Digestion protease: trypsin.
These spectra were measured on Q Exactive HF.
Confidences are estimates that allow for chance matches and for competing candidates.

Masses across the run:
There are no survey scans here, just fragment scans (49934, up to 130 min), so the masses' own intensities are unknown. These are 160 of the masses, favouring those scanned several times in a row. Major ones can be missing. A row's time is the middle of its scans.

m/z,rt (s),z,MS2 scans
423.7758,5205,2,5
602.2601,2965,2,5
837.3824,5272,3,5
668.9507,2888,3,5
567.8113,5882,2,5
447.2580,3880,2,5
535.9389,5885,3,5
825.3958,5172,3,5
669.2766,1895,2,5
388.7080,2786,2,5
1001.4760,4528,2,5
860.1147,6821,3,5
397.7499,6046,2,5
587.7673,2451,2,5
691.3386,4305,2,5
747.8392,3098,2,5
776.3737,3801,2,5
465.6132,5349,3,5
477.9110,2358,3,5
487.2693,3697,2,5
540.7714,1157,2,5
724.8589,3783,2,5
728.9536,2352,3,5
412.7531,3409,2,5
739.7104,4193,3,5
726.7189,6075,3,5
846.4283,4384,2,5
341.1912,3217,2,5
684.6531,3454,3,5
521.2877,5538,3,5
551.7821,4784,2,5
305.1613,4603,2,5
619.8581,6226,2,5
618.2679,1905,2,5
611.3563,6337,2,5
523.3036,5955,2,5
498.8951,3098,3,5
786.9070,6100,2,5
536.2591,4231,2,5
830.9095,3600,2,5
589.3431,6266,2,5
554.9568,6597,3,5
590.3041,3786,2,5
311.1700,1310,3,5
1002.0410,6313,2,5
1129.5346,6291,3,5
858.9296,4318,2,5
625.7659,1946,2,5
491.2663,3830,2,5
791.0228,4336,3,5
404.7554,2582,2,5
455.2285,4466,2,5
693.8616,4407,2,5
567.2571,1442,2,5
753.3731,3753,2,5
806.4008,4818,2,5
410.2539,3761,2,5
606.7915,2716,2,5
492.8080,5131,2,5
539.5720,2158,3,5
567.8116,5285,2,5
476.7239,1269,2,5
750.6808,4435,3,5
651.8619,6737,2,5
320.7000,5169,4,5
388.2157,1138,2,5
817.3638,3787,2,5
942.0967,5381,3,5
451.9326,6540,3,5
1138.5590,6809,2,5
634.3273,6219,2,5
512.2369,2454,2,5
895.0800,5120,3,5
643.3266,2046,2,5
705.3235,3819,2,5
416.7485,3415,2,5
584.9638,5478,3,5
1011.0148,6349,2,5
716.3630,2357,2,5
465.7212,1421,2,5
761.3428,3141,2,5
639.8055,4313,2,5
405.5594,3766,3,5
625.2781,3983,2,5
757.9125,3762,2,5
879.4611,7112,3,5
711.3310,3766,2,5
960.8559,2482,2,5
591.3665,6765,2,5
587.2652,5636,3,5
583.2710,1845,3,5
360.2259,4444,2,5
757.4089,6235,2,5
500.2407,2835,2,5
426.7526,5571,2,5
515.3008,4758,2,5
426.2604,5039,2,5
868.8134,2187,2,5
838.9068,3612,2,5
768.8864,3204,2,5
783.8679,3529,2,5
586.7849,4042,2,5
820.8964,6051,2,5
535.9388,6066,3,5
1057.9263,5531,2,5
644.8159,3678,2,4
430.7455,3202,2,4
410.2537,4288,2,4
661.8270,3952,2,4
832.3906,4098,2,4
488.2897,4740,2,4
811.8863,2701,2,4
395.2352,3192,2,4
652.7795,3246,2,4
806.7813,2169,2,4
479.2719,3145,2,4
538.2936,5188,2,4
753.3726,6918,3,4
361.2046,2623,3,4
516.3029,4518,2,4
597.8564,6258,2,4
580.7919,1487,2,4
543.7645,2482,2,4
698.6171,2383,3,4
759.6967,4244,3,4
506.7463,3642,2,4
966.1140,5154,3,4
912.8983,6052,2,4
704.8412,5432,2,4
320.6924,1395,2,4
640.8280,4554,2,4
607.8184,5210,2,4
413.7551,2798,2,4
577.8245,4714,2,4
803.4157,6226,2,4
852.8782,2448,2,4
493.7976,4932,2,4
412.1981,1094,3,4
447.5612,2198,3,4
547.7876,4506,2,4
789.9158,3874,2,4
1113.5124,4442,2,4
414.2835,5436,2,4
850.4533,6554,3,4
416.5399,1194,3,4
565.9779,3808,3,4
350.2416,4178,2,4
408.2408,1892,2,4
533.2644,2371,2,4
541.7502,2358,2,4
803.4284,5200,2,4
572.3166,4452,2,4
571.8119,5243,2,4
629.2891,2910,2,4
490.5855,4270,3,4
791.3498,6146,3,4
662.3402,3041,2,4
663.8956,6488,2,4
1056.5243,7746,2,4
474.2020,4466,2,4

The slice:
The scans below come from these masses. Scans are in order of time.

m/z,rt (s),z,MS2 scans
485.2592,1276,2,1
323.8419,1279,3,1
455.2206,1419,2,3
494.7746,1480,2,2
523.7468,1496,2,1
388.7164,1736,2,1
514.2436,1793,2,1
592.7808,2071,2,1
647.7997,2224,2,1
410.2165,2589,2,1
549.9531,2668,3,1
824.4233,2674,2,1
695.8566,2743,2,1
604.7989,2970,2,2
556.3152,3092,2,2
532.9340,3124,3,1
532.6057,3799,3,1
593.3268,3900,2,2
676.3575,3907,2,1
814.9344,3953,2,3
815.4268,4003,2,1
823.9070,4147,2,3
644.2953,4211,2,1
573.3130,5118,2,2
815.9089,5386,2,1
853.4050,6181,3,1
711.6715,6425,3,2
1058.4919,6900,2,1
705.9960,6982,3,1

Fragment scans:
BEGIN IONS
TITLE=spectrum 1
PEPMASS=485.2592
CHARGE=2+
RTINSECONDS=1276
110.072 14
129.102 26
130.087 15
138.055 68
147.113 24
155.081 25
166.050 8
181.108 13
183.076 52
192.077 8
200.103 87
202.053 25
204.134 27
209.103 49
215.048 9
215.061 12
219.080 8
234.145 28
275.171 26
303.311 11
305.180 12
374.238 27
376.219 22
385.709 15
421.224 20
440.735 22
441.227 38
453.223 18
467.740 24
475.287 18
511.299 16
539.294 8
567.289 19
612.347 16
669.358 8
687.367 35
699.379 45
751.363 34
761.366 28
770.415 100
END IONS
Labelled peaks: y1 (147.11), y2 (204.13), y4 (374.24), y5 (511.30), y6 (612.35), y7 (699.38), y8 (770.42), y8^2+ (385.71), b2 (200.10), y1-18 (129.10), y1-17 (130.09), y9-18^2+ (440.74), y9-17^2+ (441.23), b2-17 (183.08), immonium H (110.07)
Possible sequences: {"AQASTHGIGK": 0.99}

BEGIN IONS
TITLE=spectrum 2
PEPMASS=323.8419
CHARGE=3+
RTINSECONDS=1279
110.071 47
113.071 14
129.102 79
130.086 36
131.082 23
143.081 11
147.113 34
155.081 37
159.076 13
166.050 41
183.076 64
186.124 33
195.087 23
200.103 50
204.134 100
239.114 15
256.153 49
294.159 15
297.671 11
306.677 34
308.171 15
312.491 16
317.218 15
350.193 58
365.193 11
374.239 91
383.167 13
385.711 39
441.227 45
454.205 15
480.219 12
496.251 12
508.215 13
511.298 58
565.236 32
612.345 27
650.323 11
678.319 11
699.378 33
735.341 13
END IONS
The same neutral mass as scan 1, in a different charge state and at about the same time. Shared peaks include that scan's b2, y1, y2, y4, y5, y6, y7 and y8^2+.
Labelled peaks: y1 (147.11), y2 (204.13), y3 (317.22), y4 (374.24), y5 (511.30), y5^2+ (256.15), y6 (612.35), y6^2+ (306.68), y7 (699.38), y7^2+ (350.19), y8^2+ (385.71), b2 (200.10), y1-18 (129.10), y1-17 (130.09), y2-18 (186.12), y6-18^2+ (297.67), y9-17^2+ (441.23), b2-17 (183.08), internal-AS-28 (131.08), internal-AS (159.08), internal-HG (195.09), internal-TH (239.11), internal-HGI (308.17), internal-HGIG (365.19), internal-STHG (383.17), immonium H (110.07)
Possible sequences: {"AQASTHGIGK": 0.99}

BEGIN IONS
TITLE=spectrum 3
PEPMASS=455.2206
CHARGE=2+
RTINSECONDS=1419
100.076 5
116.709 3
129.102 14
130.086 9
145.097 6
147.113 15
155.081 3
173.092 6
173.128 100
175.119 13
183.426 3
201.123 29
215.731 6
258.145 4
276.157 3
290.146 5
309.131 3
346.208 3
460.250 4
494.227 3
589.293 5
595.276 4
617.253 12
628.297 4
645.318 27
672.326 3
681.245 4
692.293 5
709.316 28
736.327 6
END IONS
Labelled peaks: y1 (147.11), y2 (276.16), y4 (494.23), y5 (595.28), y6 (709.32), b2 (201.12), y1-18 (129.10), y1-17 (130.09), y2-18 (258.15), y6-64 (645.32), y6-17 (692.29), b6-17 (617.25), a2 (173.13)
Possible sequences: {"SLNTM(ox)AEK": 0.90}

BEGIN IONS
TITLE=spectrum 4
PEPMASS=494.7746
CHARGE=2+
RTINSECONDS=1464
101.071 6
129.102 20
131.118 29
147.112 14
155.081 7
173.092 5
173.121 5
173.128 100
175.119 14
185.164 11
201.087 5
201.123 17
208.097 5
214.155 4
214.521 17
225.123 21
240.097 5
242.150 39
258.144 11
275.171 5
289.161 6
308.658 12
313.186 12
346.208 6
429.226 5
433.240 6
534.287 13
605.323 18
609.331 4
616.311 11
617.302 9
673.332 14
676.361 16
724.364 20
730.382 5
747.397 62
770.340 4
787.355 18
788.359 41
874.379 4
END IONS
Labelled peaks: y1 (147.11), y2 (275.17), y3 (346.21), y4 (433.24), y5 (534.29), y6 (605.32), y7 (676.36), y8 (747.40), b2 (242.15), b3 (313.19), y1-18 (129.10), y2-17 (258.14), y9-18^2+ (429.23), b2-17 (225.12), a2 (214.16), immonium Q (101.07)
Possible sequences: {"LQAAATSAQK": 0.99}

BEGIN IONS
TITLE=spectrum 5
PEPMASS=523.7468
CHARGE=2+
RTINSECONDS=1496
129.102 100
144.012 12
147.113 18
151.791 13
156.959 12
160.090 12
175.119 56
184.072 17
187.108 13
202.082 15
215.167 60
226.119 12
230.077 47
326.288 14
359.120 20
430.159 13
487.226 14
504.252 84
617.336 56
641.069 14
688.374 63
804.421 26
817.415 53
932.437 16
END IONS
Labelled peaks: y1 (175.12), y4 (504.25), y5 (617.34), y6 (688.37), y7 (817.42), y8 (932.44), b2 (230.08), b3 (359.12), b4 (430.16), y4-17 (487.23), a2 (202.08)
Possible sequences: {"NDEALNSQR": 0.99}

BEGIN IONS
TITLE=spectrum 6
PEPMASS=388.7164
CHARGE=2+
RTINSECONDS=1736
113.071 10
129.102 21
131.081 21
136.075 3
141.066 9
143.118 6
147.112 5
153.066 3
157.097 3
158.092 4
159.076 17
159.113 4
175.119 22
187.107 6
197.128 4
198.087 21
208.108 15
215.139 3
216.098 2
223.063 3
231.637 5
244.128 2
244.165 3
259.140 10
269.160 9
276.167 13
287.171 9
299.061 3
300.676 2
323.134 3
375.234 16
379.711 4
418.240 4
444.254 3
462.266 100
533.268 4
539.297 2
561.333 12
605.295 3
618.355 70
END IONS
Labelled peaks: y1 (175.12), y2 (276.17), y3 (375.23), y4 (462.27), y4^2+ (231.64), y5 (561.33), y6 (618.36), b2 (159.08), b3 (216.10), y1-17 (158.09), y2-17 (259.14), y4-18 (444.25), y6-18^2+ (300.68), b2-18 (141.07), b3-18 (198.09), a2 (131.08), prec-18^2+ (379.71), internal-GV-28 (129.10), internal-GV (157.10), internal-VS-28 (159.11), internal-VS (187.11), internal-GVS (244.13)
Possible sequences: {"GTGVSVTR": 0.99}

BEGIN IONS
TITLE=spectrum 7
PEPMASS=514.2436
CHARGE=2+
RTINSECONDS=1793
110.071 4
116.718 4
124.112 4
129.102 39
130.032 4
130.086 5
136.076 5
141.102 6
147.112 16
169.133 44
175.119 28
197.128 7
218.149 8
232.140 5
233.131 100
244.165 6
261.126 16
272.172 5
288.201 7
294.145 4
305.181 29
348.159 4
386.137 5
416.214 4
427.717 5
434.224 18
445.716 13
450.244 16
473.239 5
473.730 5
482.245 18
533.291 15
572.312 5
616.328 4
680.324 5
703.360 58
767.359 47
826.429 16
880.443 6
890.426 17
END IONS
Labelled peaks: y1 (147.11), y2 (218.15), y3 (305.18), y4 (434.22), y5 (533.29), y6 (680.32), y7 (767.36), y8 (880.44), b2 (261.13), b3 (348.16), y1-18 (129.10), y1-17 (130.09), y4-18 (416.21), y6-64 (616.33), y7-64 (703.36), b2-64 (197.13), a2 (233.13), prec-64^2+ (482.25)
Possible sequences: {"M(ox)ISM(ox)VESAK": 0.99}

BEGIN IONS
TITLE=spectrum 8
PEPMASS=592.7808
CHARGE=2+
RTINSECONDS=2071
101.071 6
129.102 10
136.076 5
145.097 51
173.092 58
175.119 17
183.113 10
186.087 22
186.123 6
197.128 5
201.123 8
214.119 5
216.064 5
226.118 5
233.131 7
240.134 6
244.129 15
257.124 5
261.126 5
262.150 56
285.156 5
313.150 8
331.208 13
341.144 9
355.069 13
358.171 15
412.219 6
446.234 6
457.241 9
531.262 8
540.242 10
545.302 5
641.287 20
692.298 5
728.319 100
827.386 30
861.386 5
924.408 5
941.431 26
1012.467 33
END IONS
Labelled peaks: y1 (175.12), y2 (262.15), y4 (540.24), y5 (641.29), y6 (728.32), y7 (827.39), y8 (941.43), y9 (1012.47), b2 (173.09), b3 (244.13), b4 (358.17), b5 (457.24), y8-17 (924.41), b3-18 (226.12), b4-17 (341.14), a2 (145.10), internal-AN (186.09), internal-NV-28 (186.12), internal-NV (214.12), internal-AAN (257.12), internal-ANV (285.16), immonium Y (136.08)
Possible sequences: {"TAANVSTYDSR": 0.99}

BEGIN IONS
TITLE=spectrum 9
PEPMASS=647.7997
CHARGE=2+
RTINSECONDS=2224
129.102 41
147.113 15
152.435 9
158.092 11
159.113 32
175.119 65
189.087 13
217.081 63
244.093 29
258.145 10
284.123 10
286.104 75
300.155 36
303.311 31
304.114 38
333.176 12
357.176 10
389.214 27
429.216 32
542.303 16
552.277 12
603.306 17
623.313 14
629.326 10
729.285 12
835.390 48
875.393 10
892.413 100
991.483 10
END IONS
Labelled peaks: y1 (147.11), y3 (389.21), y4 (552.28), y5 (623.31), y7 (835.39), y8 (892.41), y9 (991.48), b2 (217.08), b3 (304.11), y1-18 (129.10), y2-17 (258.15), y8-17 (875.39), b3-18 (286.10), a2 (189.09), internal-PDA (284.12)
Possible sequences: {"TDSVGPDAYNQK": 0.99}

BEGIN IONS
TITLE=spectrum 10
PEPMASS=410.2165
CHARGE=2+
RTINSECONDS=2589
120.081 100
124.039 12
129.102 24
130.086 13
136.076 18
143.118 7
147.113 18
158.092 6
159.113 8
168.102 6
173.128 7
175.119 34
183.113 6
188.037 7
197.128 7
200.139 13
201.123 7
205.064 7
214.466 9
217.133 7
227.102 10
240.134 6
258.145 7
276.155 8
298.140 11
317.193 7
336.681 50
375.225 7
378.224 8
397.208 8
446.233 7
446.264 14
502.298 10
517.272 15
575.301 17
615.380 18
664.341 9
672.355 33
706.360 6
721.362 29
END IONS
Labelled peaks: y1 (147.11), y2 (276.16), y3 (375.23), y4 (446.26), y5 (575.30), y6 (672.36), y6^2+ (336.68), y1-18 (129.10), y1-17 (130.09), y2-18 (258.15), a2 (217.13), internal-PE (227.10), internal-PEA (298.14), internal-PEAV (397.21), immonium F (120.08)
Possible sequences: {"FPEAVEK": 0.99}

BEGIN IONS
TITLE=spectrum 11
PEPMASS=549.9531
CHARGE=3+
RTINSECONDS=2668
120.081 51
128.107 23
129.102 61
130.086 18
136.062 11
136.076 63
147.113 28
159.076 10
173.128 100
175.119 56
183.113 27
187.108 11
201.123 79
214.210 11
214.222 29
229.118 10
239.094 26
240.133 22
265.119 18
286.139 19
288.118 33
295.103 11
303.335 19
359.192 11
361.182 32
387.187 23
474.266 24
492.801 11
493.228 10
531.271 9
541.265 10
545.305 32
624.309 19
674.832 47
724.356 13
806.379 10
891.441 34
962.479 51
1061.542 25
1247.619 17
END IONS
Labelled peaks: y1 (147.11), y7 (891.44), y8 (962.48), y9 (1061.54), y11 (1247.62), y11^2+ (624.31), y12^2+ (674.83), b2 (201.12), y1-18 (129.10), y1-17 (130.09), y6-17^2+ (387.19), b2-18 (183.11), a2 (173.13), internal-TG (159.08), internal-EV (229.12), internal-GEV (286.14), internal-TGE (288.12), internal-TVTG (359.19)
Possible sequences: {"VTVTGEVATQEEKEK": 0.98}

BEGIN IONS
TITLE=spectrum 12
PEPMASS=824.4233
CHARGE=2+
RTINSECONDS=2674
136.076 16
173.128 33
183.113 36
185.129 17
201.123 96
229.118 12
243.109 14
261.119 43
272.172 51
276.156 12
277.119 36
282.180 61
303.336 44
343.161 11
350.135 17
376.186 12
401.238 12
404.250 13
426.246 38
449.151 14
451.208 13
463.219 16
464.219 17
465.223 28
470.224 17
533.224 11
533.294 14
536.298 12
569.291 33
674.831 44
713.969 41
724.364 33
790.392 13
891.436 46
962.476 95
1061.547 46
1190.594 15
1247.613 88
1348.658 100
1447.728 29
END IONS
The same neutral mass as scan 11, in a different charge state and at about the same time. Recurring here: that scan's b2, y7, y8, y9, y11 and y12^2+.
Labelled peaks: y2 (276.16), y3 (404.25), y4 (533.29), y6 (790.39), y7 (891.44), y8 (962.48), y9 (1061.55), y10 (1190.59), y11 (1247.61), y12 (1348.66), y12^2+ (674.83), y13 (1447.73), y13^2+ (724.36), b2 (201.12), b4 (401.24), b2-18 (183.11), b3-18 (282.18), b6-18 (569.29), a2 (173.13), internal-EV (229.12)
Possible sequences: {"VTVTGEVATQEEKEK": 0.99}

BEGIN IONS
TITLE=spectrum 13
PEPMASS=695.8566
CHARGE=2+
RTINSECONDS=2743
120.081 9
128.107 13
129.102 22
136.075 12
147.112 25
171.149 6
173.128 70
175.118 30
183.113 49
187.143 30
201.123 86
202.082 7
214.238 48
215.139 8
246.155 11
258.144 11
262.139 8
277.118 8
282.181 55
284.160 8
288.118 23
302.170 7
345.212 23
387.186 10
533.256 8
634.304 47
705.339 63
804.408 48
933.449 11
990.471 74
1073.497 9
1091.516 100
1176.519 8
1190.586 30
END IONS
Compared with scan 12, the neutral mass is about 257.13 Da lighter. The peaks in common include that scan's b2. Moved by the same mass: scan 12's y3 to 147.11 (y1 here), y6 to 533.26 (y4 here), y7 to 634.30 (y5 here), y8 to 705.34 (y6 here), y9 to 804.41 (y7 here).
Labelled peaks: y1 (147.11), y4 (533.26), y5 (634.30), y6 (705.34), y7 (804.41), y8 (933.45), y9 (990.47), y10 (1091.52), y11 (1190.59), b2 (201.12), y1-18 (129.10), y2-18 (258.14), y3-18 (387.19), b2-18 (183.11), b3-18 (282.18), a2 (173.13), internal-TVT-18 (284.16), internal-TGE (288.12), internal-TVT (302.17)
Possible sequences: {"VTVTGEVATQEEK": 0.99}

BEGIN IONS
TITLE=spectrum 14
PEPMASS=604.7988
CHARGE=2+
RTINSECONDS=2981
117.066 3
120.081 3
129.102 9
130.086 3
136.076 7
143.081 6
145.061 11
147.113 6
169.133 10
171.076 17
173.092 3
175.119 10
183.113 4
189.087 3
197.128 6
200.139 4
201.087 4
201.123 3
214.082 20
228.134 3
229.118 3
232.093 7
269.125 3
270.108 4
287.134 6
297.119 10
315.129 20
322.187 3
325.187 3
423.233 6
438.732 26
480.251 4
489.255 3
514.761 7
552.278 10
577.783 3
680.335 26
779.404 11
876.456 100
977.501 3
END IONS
Labelled peaks: y1 (175.12), y2 (322.19), y3 (423.23), y4 (552.28), y5 (680.34), y6 (779.40), y7 (876.46), y7^2+ (438.73), y8 (977.50), y8^2+ (489.26), b2 (145.06), b3 (232.09), y8-18^2+ (480.25), b3-18 (214.08), b4-18 (315.13), a2 (117.07), internal-PV-28 (169.13), internal-ST-18 (171.08), internal-ST (189.09), internal-PV (197.13), internal-VQ-28 (200.14), internal-VQ (228.13), internal-PVQ (325.19), immonium F (120.08)
Possible sequences: {"SGSTPVQETFR": 0.99}

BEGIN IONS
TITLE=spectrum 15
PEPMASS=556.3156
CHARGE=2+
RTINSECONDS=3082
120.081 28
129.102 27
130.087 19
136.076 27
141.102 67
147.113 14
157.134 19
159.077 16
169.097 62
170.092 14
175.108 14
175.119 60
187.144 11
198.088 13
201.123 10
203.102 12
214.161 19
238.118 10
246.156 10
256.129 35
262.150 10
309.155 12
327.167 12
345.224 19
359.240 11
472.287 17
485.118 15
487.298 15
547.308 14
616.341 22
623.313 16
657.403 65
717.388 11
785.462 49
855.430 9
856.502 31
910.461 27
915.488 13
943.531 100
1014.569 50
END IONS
Labelled peaks: y1 (175.12), y2 (246.16), y3 (359.24), y4 (487.30), y6 (657.40), y7 (785.46), y8 (856.50), y9 (943.53), y10 (1014.57), b2 (169.10), b3 (256.13), b4 (327.17), b3-18 (238.12), b4-18 (309.16), a2 (141.10), prec-18^2+ (547.31), internal-AS (159.08)
Possible sequences: {"PASAQGIQLAR": 0.99}

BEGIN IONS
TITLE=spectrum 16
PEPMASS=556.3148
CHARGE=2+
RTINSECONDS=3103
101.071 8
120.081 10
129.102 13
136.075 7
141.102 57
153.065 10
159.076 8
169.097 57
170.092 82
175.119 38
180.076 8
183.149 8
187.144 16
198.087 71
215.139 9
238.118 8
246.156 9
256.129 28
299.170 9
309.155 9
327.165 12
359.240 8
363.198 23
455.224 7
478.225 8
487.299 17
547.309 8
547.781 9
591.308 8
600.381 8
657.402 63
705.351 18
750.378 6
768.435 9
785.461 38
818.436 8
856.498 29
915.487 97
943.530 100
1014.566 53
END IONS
The same precursor as scan 15 and at about the same time. Shared peaks include scan 15's y2, y3, y4, y6, y7, y8, y9 and y10.
Labelled peaks: y1 (175.12), y2 (246.16), y3 (359.24), y4 (487.30), y5 (600.38), y6 (657.40), y7 (785.46), y8 (856.50), y9 (943.53), y10 (1014.57), b2 (169.10), b3 (256.13), b4 (327.17), b5 (455.22), y7-17 (768.44), b3-18 (238.12), b4-18 (309.16), a2 (141.10), a4 (299.17), prec-18^2+ (547.31), internal-AS (159.08), immonium Q (101.07)
Possible sequences: {"PASAQGIQLAR": 0.99}

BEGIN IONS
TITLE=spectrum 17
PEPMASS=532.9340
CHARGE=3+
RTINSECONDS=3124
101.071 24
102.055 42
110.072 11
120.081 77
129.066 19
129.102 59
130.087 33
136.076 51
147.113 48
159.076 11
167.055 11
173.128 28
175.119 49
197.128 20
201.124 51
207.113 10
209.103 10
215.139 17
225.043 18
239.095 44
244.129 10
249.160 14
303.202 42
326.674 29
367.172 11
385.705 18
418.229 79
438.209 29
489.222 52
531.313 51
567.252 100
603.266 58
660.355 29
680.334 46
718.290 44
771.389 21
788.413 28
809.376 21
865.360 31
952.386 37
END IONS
Labelled peaks: y1 (147.11), y3 (303.20), y4 (418.23), y5 (531.31), y6 (660.36), y7 (788.41), b2 (159.08), b4 (367.17), b5 (438.21), b6 (567.25), b7 (680.33), b8 (809.38), y1-18 (129.10), y1-17 (130.09), y7-17 (771.39), y7-18^2+ (385.71), internal-AH (209.10), immonium Q (101.07), immonium E (102.06), immonium H (110.07)
Possible sequences: {"ASAHAEIEQELN(deam)GVK": 0.99}

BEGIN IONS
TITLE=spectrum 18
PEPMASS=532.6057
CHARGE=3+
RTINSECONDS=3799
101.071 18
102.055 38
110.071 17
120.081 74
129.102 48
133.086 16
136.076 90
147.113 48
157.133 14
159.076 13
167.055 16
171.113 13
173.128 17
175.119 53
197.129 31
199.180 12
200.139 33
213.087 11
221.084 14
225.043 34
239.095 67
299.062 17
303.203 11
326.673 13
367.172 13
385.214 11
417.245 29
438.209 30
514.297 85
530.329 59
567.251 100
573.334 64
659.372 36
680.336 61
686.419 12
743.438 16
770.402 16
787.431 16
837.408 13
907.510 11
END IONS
Compared with scan 17, the neutral mass is about 0.98 Da lighter. The peaks in common include scan 17's b2, b4, b5, b6, b7, y1 and y3. Shifted by that mass: that scan's y4 to 417.25, y5 to 530.33, y6 to 659.37, y7 to 787.43.
Labelled peaks: y1 (147.11), y3 (303.20), y4 (417.25), y5 (530.33), y6 (659.37), y7 (787.43), b2 (159.08), b4 (367.17), b5 (438.21), b6 (567.25), b7 (680.34), y1-18 (129.10), y7-17 (770.40), y7-18^2+ (385.21), immonium Q (101.07), immonium E (102.06), immonium H (110.07)
Possible sequences: {"ASAHAEIEQELNGVK": 0.99}

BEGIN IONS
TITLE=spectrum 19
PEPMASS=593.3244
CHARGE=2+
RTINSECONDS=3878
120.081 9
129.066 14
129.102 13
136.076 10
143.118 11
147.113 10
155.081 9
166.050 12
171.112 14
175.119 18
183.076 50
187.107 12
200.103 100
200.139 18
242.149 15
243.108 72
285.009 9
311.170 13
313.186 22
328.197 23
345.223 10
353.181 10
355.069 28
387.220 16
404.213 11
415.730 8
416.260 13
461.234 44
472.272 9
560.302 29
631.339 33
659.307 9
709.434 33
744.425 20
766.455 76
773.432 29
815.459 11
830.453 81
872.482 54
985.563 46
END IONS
Labelled peaks: y1 (175.12), y3 (345.22), y4 (416.26), y7 (773.43), y7^2+ (387.22), y8 (830.45), y8^2+ (415.73), y9^2+ (472.27), b2 (129.07), b3 (243.11), y3-17 (328.20), y7-64 (709.43), y8-64 (766.46), internal-AVA (242.15)
Possible sequences: {"AGNIGPM(ox)LAVAR": 0.99}
Likely co-fragmented peptide: AQLGALAVGGAEK, 2+, precursor 592.84. Ions: y1 (147.11), b2 (200.10), b3 (313.19), y4 (404.21), y5 (461.23), y6 (560.30), y7 (631.34), y8 (744.43), y9 (815.46), y10 (872.48), y11 (985.56)

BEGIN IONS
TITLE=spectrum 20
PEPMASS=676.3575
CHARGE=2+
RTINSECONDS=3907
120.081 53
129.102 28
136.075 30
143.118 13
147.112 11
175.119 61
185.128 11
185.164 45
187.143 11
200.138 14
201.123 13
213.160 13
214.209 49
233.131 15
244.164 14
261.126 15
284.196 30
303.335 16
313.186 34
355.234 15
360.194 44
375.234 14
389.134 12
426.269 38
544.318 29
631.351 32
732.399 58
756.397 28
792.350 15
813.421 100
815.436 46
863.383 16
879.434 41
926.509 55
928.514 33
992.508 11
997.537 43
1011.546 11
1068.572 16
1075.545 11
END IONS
Labelled peaks: y1 (175.12), y3 (375.23), y6 (631.35), y7 (732.40), y8 (879.43), b2 (213.16), b3 (360.19), y8-64 (815.44), y9-64 (928.51), a2 (185.16)
Possible sequences: {"LVM(ox)LM(ox)TGAQSIR": 0.99}

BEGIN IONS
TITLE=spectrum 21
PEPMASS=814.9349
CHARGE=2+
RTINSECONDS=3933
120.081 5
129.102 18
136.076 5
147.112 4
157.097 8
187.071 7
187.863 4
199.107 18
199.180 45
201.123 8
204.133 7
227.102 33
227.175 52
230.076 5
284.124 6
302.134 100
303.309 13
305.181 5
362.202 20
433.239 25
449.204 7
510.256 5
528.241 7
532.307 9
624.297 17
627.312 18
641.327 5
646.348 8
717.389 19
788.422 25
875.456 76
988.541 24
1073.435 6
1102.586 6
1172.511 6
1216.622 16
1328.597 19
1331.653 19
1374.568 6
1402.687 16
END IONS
Labelled peaks: y1 (147.11), y2 (204.13), y3 (305.18), y4 (362.20), y5 (433.24), y6 (532.31), y7 (646.35), y8 (717.39), y9 (788.42), y10 (875.46), y11 (988.54), y12 (1102.59), y13 (1216.62), y14 (1331.65), y15 (1402.69), b2 (227.18), b6 (641.33), y1-18 (129.10), b5-17 (510.26), b6-17 (624.30), a2 (199.18), internal-AD (187.07), internal-LS (201.12), internal-DN (230.08)
Possible sequences: {"ILADNNLSAANVAGTGK": 0.99}

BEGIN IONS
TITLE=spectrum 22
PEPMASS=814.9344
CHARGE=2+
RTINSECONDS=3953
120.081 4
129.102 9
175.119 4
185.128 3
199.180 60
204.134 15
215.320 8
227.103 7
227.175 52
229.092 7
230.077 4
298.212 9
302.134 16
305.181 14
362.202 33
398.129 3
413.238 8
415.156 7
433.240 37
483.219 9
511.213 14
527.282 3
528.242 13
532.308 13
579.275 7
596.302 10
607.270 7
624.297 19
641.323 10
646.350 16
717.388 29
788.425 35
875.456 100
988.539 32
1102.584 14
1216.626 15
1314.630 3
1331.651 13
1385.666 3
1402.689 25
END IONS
The same precursor as scan 21 and at about the same time. The peaks in common include scan 21's y8, y9, y10, y11, y12, y13, y14 and y15.
Labelled peaks: y2 (204.13), y3 (305.18), y4 (362.20), y5 (433.24), y6 (532.31), y7 (646.35), y8 (717.39), y9 (788.43), y10 (875.46), y11 (988.54), y12 (1102.58), y13 (1216.63), y14 (1331.65), y15 (1402.69), b2 (227.18), b3 (298.21), b4 (413.24), b5 (527.28), b6 (641.32), y1-18 (129.10), y14-17 (1314.63), y15-17 (1385.67), b6-17 (624.30), a2 (199.18), internal-LA (185.13), internal-NN (229.09), internal-DN (230.08), internal-ADNN (415.16)
Possible sequences: {"ILADNNLSAANVAGTGK": 0.99}

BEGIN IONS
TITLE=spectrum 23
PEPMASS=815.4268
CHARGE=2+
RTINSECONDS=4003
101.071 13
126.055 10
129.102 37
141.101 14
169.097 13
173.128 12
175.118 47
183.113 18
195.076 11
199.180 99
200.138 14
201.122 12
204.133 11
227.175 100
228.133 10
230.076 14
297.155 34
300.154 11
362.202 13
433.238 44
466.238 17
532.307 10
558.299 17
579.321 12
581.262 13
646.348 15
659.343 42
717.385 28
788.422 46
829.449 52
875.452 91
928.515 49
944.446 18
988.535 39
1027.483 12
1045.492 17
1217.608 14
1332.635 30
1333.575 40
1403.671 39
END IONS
Against scan 21, this peptide measures about 0.98 Da heavier. Recurring here: that scan's y4, y5, y6, y7, y8, y9, y10 and y11. Shifted by that mass: that scan's y13 to 1217.61, y14 to 1332.64, y15 to 1403.67.
Labelled peaks: y2 (204.13), y4 (362.20), y5 (433.24), y6 (532.31), y7 (646.35), y8 (717.39), y9 (788.42), y10 (875.45), y11 (988.54), y13 (1217.61), y14 (1332.64), y15 (1403.67), b2 (227.18), y1-18 (129.10), a2 (199.18), internal-LS-28 (173.13), internal-LS-18 (183.11), internal-NL-28 (200.14), internal-LS (201.12), internal-NL (228.13), internal-N(deam)N (230.08), internal-LAD (300.15)
Possible sequences: {"ILADN(deam)NLSAANVAGTGK": 0.55, "ILADNN(deam)LSAANVAGTGK": 0.40}
Positional isomers that this scan does not fully resolve.

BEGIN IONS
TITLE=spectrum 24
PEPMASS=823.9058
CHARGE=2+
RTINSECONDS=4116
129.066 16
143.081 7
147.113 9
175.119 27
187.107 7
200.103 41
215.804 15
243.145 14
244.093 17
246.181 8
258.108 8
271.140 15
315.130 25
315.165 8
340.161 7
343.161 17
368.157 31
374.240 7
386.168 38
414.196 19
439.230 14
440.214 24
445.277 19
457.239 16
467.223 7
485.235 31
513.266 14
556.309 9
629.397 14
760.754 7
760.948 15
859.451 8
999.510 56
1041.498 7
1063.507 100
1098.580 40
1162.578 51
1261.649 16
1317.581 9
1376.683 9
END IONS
Labelled peaks: y1 (147.11), y2 (246.18), y3 (374.24), y4 (445.28), y6 (629.40), y8 (859.45), y10 (1063.51), y11 (1162.58), y12 (1261.65), y13 (1376.68), b2 (143.08), b3 (200.10), b4 (271.14), b5 (386.17), b6 (485.24), y10-64 (999.51), y11-64 (1098.58), b5-18 (368.16), b6-18 (467.22), a4 (243.15), a6 (457.24), internal-AG (129.07), internal-GAD (244.09), internal-AGAD (315.13), internal-GADV (343.16)
Possible sequences: {"AAGADVVGM(ox)DDLAAQVK": 0.99}

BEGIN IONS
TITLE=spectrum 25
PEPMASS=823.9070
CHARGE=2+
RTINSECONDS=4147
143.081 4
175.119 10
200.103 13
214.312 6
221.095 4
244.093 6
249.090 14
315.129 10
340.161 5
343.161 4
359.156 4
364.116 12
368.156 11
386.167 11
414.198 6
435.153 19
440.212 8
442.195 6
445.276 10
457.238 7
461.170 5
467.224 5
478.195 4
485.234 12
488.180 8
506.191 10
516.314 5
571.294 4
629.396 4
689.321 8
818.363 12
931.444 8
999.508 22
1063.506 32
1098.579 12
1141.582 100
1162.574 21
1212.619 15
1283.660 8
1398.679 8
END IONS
The same precursor as scan 24. Recurring here: scan 24's b2, b3, b5, b6, y4, y6, y10 and y11.
Labelled peaks: y4 (445.28), y5 (516.31), y6 (629.40), y10 (1063.51), y11 (1162.57), b2 (143.08), b3 (200.10), b5 (386.17), b6 (485.23), y10-64 (999.51), y11-64 (1098.58), b5-18 (368.16), b6-18 (467.22), a6 (457.24), internal-GAD (244.09), internal-AGAD (315.13), internal-GADV (343.16)
Possible sequences: {"AAGADVVGM(ox)DDLAAQVK": 0.99}

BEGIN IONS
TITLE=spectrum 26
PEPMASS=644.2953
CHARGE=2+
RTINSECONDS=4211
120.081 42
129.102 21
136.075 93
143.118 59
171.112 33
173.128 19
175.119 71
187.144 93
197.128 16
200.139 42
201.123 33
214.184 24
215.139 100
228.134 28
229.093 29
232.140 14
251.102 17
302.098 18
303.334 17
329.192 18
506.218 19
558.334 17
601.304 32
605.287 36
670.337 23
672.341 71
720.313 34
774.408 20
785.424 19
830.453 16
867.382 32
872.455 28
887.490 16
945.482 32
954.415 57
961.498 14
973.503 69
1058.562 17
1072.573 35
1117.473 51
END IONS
Labelled peaks: y1 (175.12), y4 (506.22), y5 (605.29), y6 (720.31), y7 (867.38), y8 (954.42), y9 (1117.47), b2 (171.11), a2 (143.12), immonium F (120.08), immonium Y (136.08)
Possible sequences: {"AVYSFDVSEDR": 0.99}

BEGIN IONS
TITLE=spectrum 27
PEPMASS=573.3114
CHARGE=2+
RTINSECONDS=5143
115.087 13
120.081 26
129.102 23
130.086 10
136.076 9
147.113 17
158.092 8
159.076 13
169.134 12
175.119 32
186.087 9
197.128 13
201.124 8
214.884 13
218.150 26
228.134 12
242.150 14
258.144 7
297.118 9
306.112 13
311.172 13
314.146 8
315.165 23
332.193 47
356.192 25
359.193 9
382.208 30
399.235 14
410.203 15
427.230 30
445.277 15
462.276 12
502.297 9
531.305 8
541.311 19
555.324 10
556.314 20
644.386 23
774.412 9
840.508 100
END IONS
Labelled peaks: y1 (175.12), y4 (531.31), y5 (644.39), y7 (840.51), b2 (159.08), b3 (306.11), y1-17 (158.09), prec-64^2+ (541.31)
Possible sequences: {"TGM(ox)PVLWVAR": 0.99}

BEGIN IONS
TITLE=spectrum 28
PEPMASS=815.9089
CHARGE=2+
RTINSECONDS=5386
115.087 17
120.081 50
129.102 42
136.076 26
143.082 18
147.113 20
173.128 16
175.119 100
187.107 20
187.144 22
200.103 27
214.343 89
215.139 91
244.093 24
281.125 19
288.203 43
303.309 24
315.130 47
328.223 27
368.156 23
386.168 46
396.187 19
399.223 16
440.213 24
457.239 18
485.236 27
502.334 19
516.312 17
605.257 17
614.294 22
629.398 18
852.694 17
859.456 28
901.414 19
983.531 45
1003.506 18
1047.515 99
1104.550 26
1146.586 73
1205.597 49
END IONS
Against scan 24, the neutral mass is about 15.99 Da lighter. Recurring here: scan 24's b2, b3, b5, b6, y1, y6 and y8. Moved by the same mass: that scan's y10 to 1047.52, y11 to 1146.59.
Labelled peaks: y1 (147.11), y5 (516.31), y6 (629.40), y8 (859.46), y10 (1047.52), y11 (1146.59), b2 (143.08), b3 (200.10), b5 (386.17), b6 (485.24), y1-18 (129.10), b5-18 (368.16), a2 (115.09), a6 (457.24), internal-GAD (244.09), internal-AGAD (315.13)
Possible sequences: {"AAGADVVGMDDLAAQVK": 0.98}

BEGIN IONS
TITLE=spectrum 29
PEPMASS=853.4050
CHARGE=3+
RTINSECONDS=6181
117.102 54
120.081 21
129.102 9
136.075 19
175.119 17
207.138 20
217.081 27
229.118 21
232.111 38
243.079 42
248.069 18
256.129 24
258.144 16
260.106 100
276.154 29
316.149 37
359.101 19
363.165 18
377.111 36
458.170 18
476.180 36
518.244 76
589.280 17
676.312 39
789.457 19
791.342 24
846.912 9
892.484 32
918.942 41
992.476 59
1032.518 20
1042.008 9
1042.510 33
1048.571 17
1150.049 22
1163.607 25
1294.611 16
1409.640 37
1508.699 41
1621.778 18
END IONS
Labelled peaks: y2 (276.15), y4 (518.24), y5 (589.28), y6 (676.31), y7 (791.34), y9 (1032.52), y11 (1294.61), y12 (1409.64), y13 (1508.70), y14 (1621.78), y15^2+ (846.91), y17^2+ (918.94), y18^2+ (992.48), y19^2+ (1042.01), y21^2+ (1150.05), b2 (260.11), b4 (476.18), y1-18 (129.10), y2-18 (258.14), b4-18 (458.17), a2 (232.11), internal-SE (217.08), internal-EV (229.12), internal-C(cam)S (248.07), internal-SEV (316.15), internal-C(cam)SE-18 (359.10), internal-FGSA (363.17), internal-C(cam)SE (377.11), immonium F (120.08)
Possible sequences: {"VC(cam)SEVFGSAIVDFDKIDSAP(ox)EEK": 0.75}

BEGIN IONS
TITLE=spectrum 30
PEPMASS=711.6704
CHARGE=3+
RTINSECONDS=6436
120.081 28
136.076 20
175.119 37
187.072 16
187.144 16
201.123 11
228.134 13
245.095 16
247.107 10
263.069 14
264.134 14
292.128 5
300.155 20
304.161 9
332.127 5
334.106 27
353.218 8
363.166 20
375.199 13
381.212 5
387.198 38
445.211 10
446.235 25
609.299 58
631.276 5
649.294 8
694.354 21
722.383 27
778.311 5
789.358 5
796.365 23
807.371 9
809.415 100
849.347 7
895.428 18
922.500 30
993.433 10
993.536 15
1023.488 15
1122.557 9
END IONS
Labelled peaks: y1 (175.12), y2 (304.16), y3 (375.20), y4 (446.24), y5 (609.30), y6 (722.38), y7 (809.42), y8 (922.50), y9 (993.54), b2 (292.13), b3 (363.17), b7 (807.37), b9 (993.43), y10-18 (1122.56), b7-18 (789.36), a2 (264.13), internal-AD (187.07), internal-SI (201.12), internal-PM(ox) (245.10), internal-DM(ox) (263.07), internal-IAD (300.16), internal-PM(ox)S (332.13), internal-ADM(ox) (334.11), internal-PM(ox)SI (445.21), internal-PM(ox)SIAD (631.28), immonium Y (136.08)
Possible sequences: {"QYAPM(ox)SIADM(ox)ALSLYAAER": 0.99}

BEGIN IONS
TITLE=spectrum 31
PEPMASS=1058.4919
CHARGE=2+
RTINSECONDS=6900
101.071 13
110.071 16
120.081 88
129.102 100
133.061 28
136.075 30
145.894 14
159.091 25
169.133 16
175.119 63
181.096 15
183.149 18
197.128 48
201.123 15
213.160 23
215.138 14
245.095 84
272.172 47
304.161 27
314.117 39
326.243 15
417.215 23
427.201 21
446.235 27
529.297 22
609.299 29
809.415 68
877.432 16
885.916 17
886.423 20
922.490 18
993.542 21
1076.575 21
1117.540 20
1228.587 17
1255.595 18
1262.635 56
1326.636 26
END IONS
Relative to scan 30, this peptide measures about 17.02 Da lighter. The peaks in common include scan 30's y1, y2, y4, y5, y7, y8 and y9.
Labelled peaks: y1 (175.12), y2 (304.16), y4 (446.24), y5 (609.30), y7 (809.42), y8 (922.49), y9 (993.54), y11 (1255.60), y12 (1326.64), y16^2+ (885.92), y10-64 (1076.58), y12-64 (1262.64), immonium Q (101.07), immonium Y (136.08), y16^2+ iso1 (886.42)
Possible sequences: {"(pyro)-QYAPM(ox)SIADM(ox)ALSLYAAER": 0.99}

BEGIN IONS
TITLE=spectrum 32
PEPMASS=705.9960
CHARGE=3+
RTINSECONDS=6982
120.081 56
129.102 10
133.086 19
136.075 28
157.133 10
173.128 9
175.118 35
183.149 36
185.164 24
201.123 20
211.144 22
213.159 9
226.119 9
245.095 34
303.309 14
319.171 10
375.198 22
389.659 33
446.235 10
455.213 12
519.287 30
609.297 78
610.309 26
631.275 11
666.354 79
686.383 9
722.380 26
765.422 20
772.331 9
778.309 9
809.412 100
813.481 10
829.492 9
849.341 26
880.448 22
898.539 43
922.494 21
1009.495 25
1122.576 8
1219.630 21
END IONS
The same neutral mass as scan 31, in a different charge state. Shared peaks include scan 31's y1, y4, y5, y7 and y8.
Labelled peaks: y1 (175.12), y3 (375.20), y4 (446.24), y5 (609.30), y6 (722.38), y7 (809.41), y8 (922.49), b7-18 (772.33), internal-PM(ox)SIAD (631.28), immonium Y (136.08)
Possible sequences: {"(pyro)-QYAPM(ox)SIADM(ox)ALSLYAAER": 0.90}

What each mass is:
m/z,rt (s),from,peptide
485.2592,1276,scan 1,AQASTHGIGK
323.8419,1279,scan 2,AQASTHGIGK
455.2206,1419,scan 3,SLNTM(ox)AEK
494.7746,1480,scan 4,LQAAATSAQK
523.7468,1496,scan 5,NDEALNSQR
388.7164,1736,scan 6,GTGVSVTR
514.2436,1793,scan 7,M(ox)ISM(ox)VESAK
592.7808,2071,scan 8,TAANVSTYDSR
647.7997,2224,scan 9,TDSVGPDAYNQK
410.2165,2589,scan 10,FPEAVEK
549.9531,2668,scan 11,VTVTGEVATQEEKEK
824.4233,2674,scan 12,VTVTGEVATQEEKEK
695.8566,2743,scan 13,VTVTGEVATQEEK
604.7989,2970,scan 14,SGSTPVQETFR
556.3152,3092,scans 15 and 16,PASAQGIQLAR
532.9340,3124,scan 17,ASAHAEIEQELN(deam)GVK
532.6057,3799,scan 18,ASAHAEIEQELNGVK
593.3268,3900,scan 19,AGNIGPM(ox)LAVAR
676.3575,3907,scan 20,LVM(ox)LM(ox)TGAQSIR
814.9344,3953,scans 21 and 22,ILADNNLSAANVAGTGK
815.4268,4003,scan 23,ILADN(deam)NLSAANVAGTGK (site uncertain)
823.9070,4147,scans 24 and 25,AAGADVVGM(ox)DDLAAQVK
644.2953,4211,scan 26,AVYSFDVSEDR
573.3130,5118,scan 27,TGM(ox)PVLWVAR
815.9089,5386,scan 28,AAGADVVGMDDLAAQVK
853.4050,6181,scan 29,VC(cam)SEVFGSAIVDFDKIDSAP(ox)EEK (uncertain)
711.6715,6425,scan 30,QYAPM(ox)SIADM(ox)ALSLYAAER
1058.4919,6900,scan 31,(pyro)-QYAPM(ox)SIADM(ox)ALSLYAAER
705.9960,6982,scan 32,(pyro)-QYAPM(ox)SIADM(ox)ALSLYAAER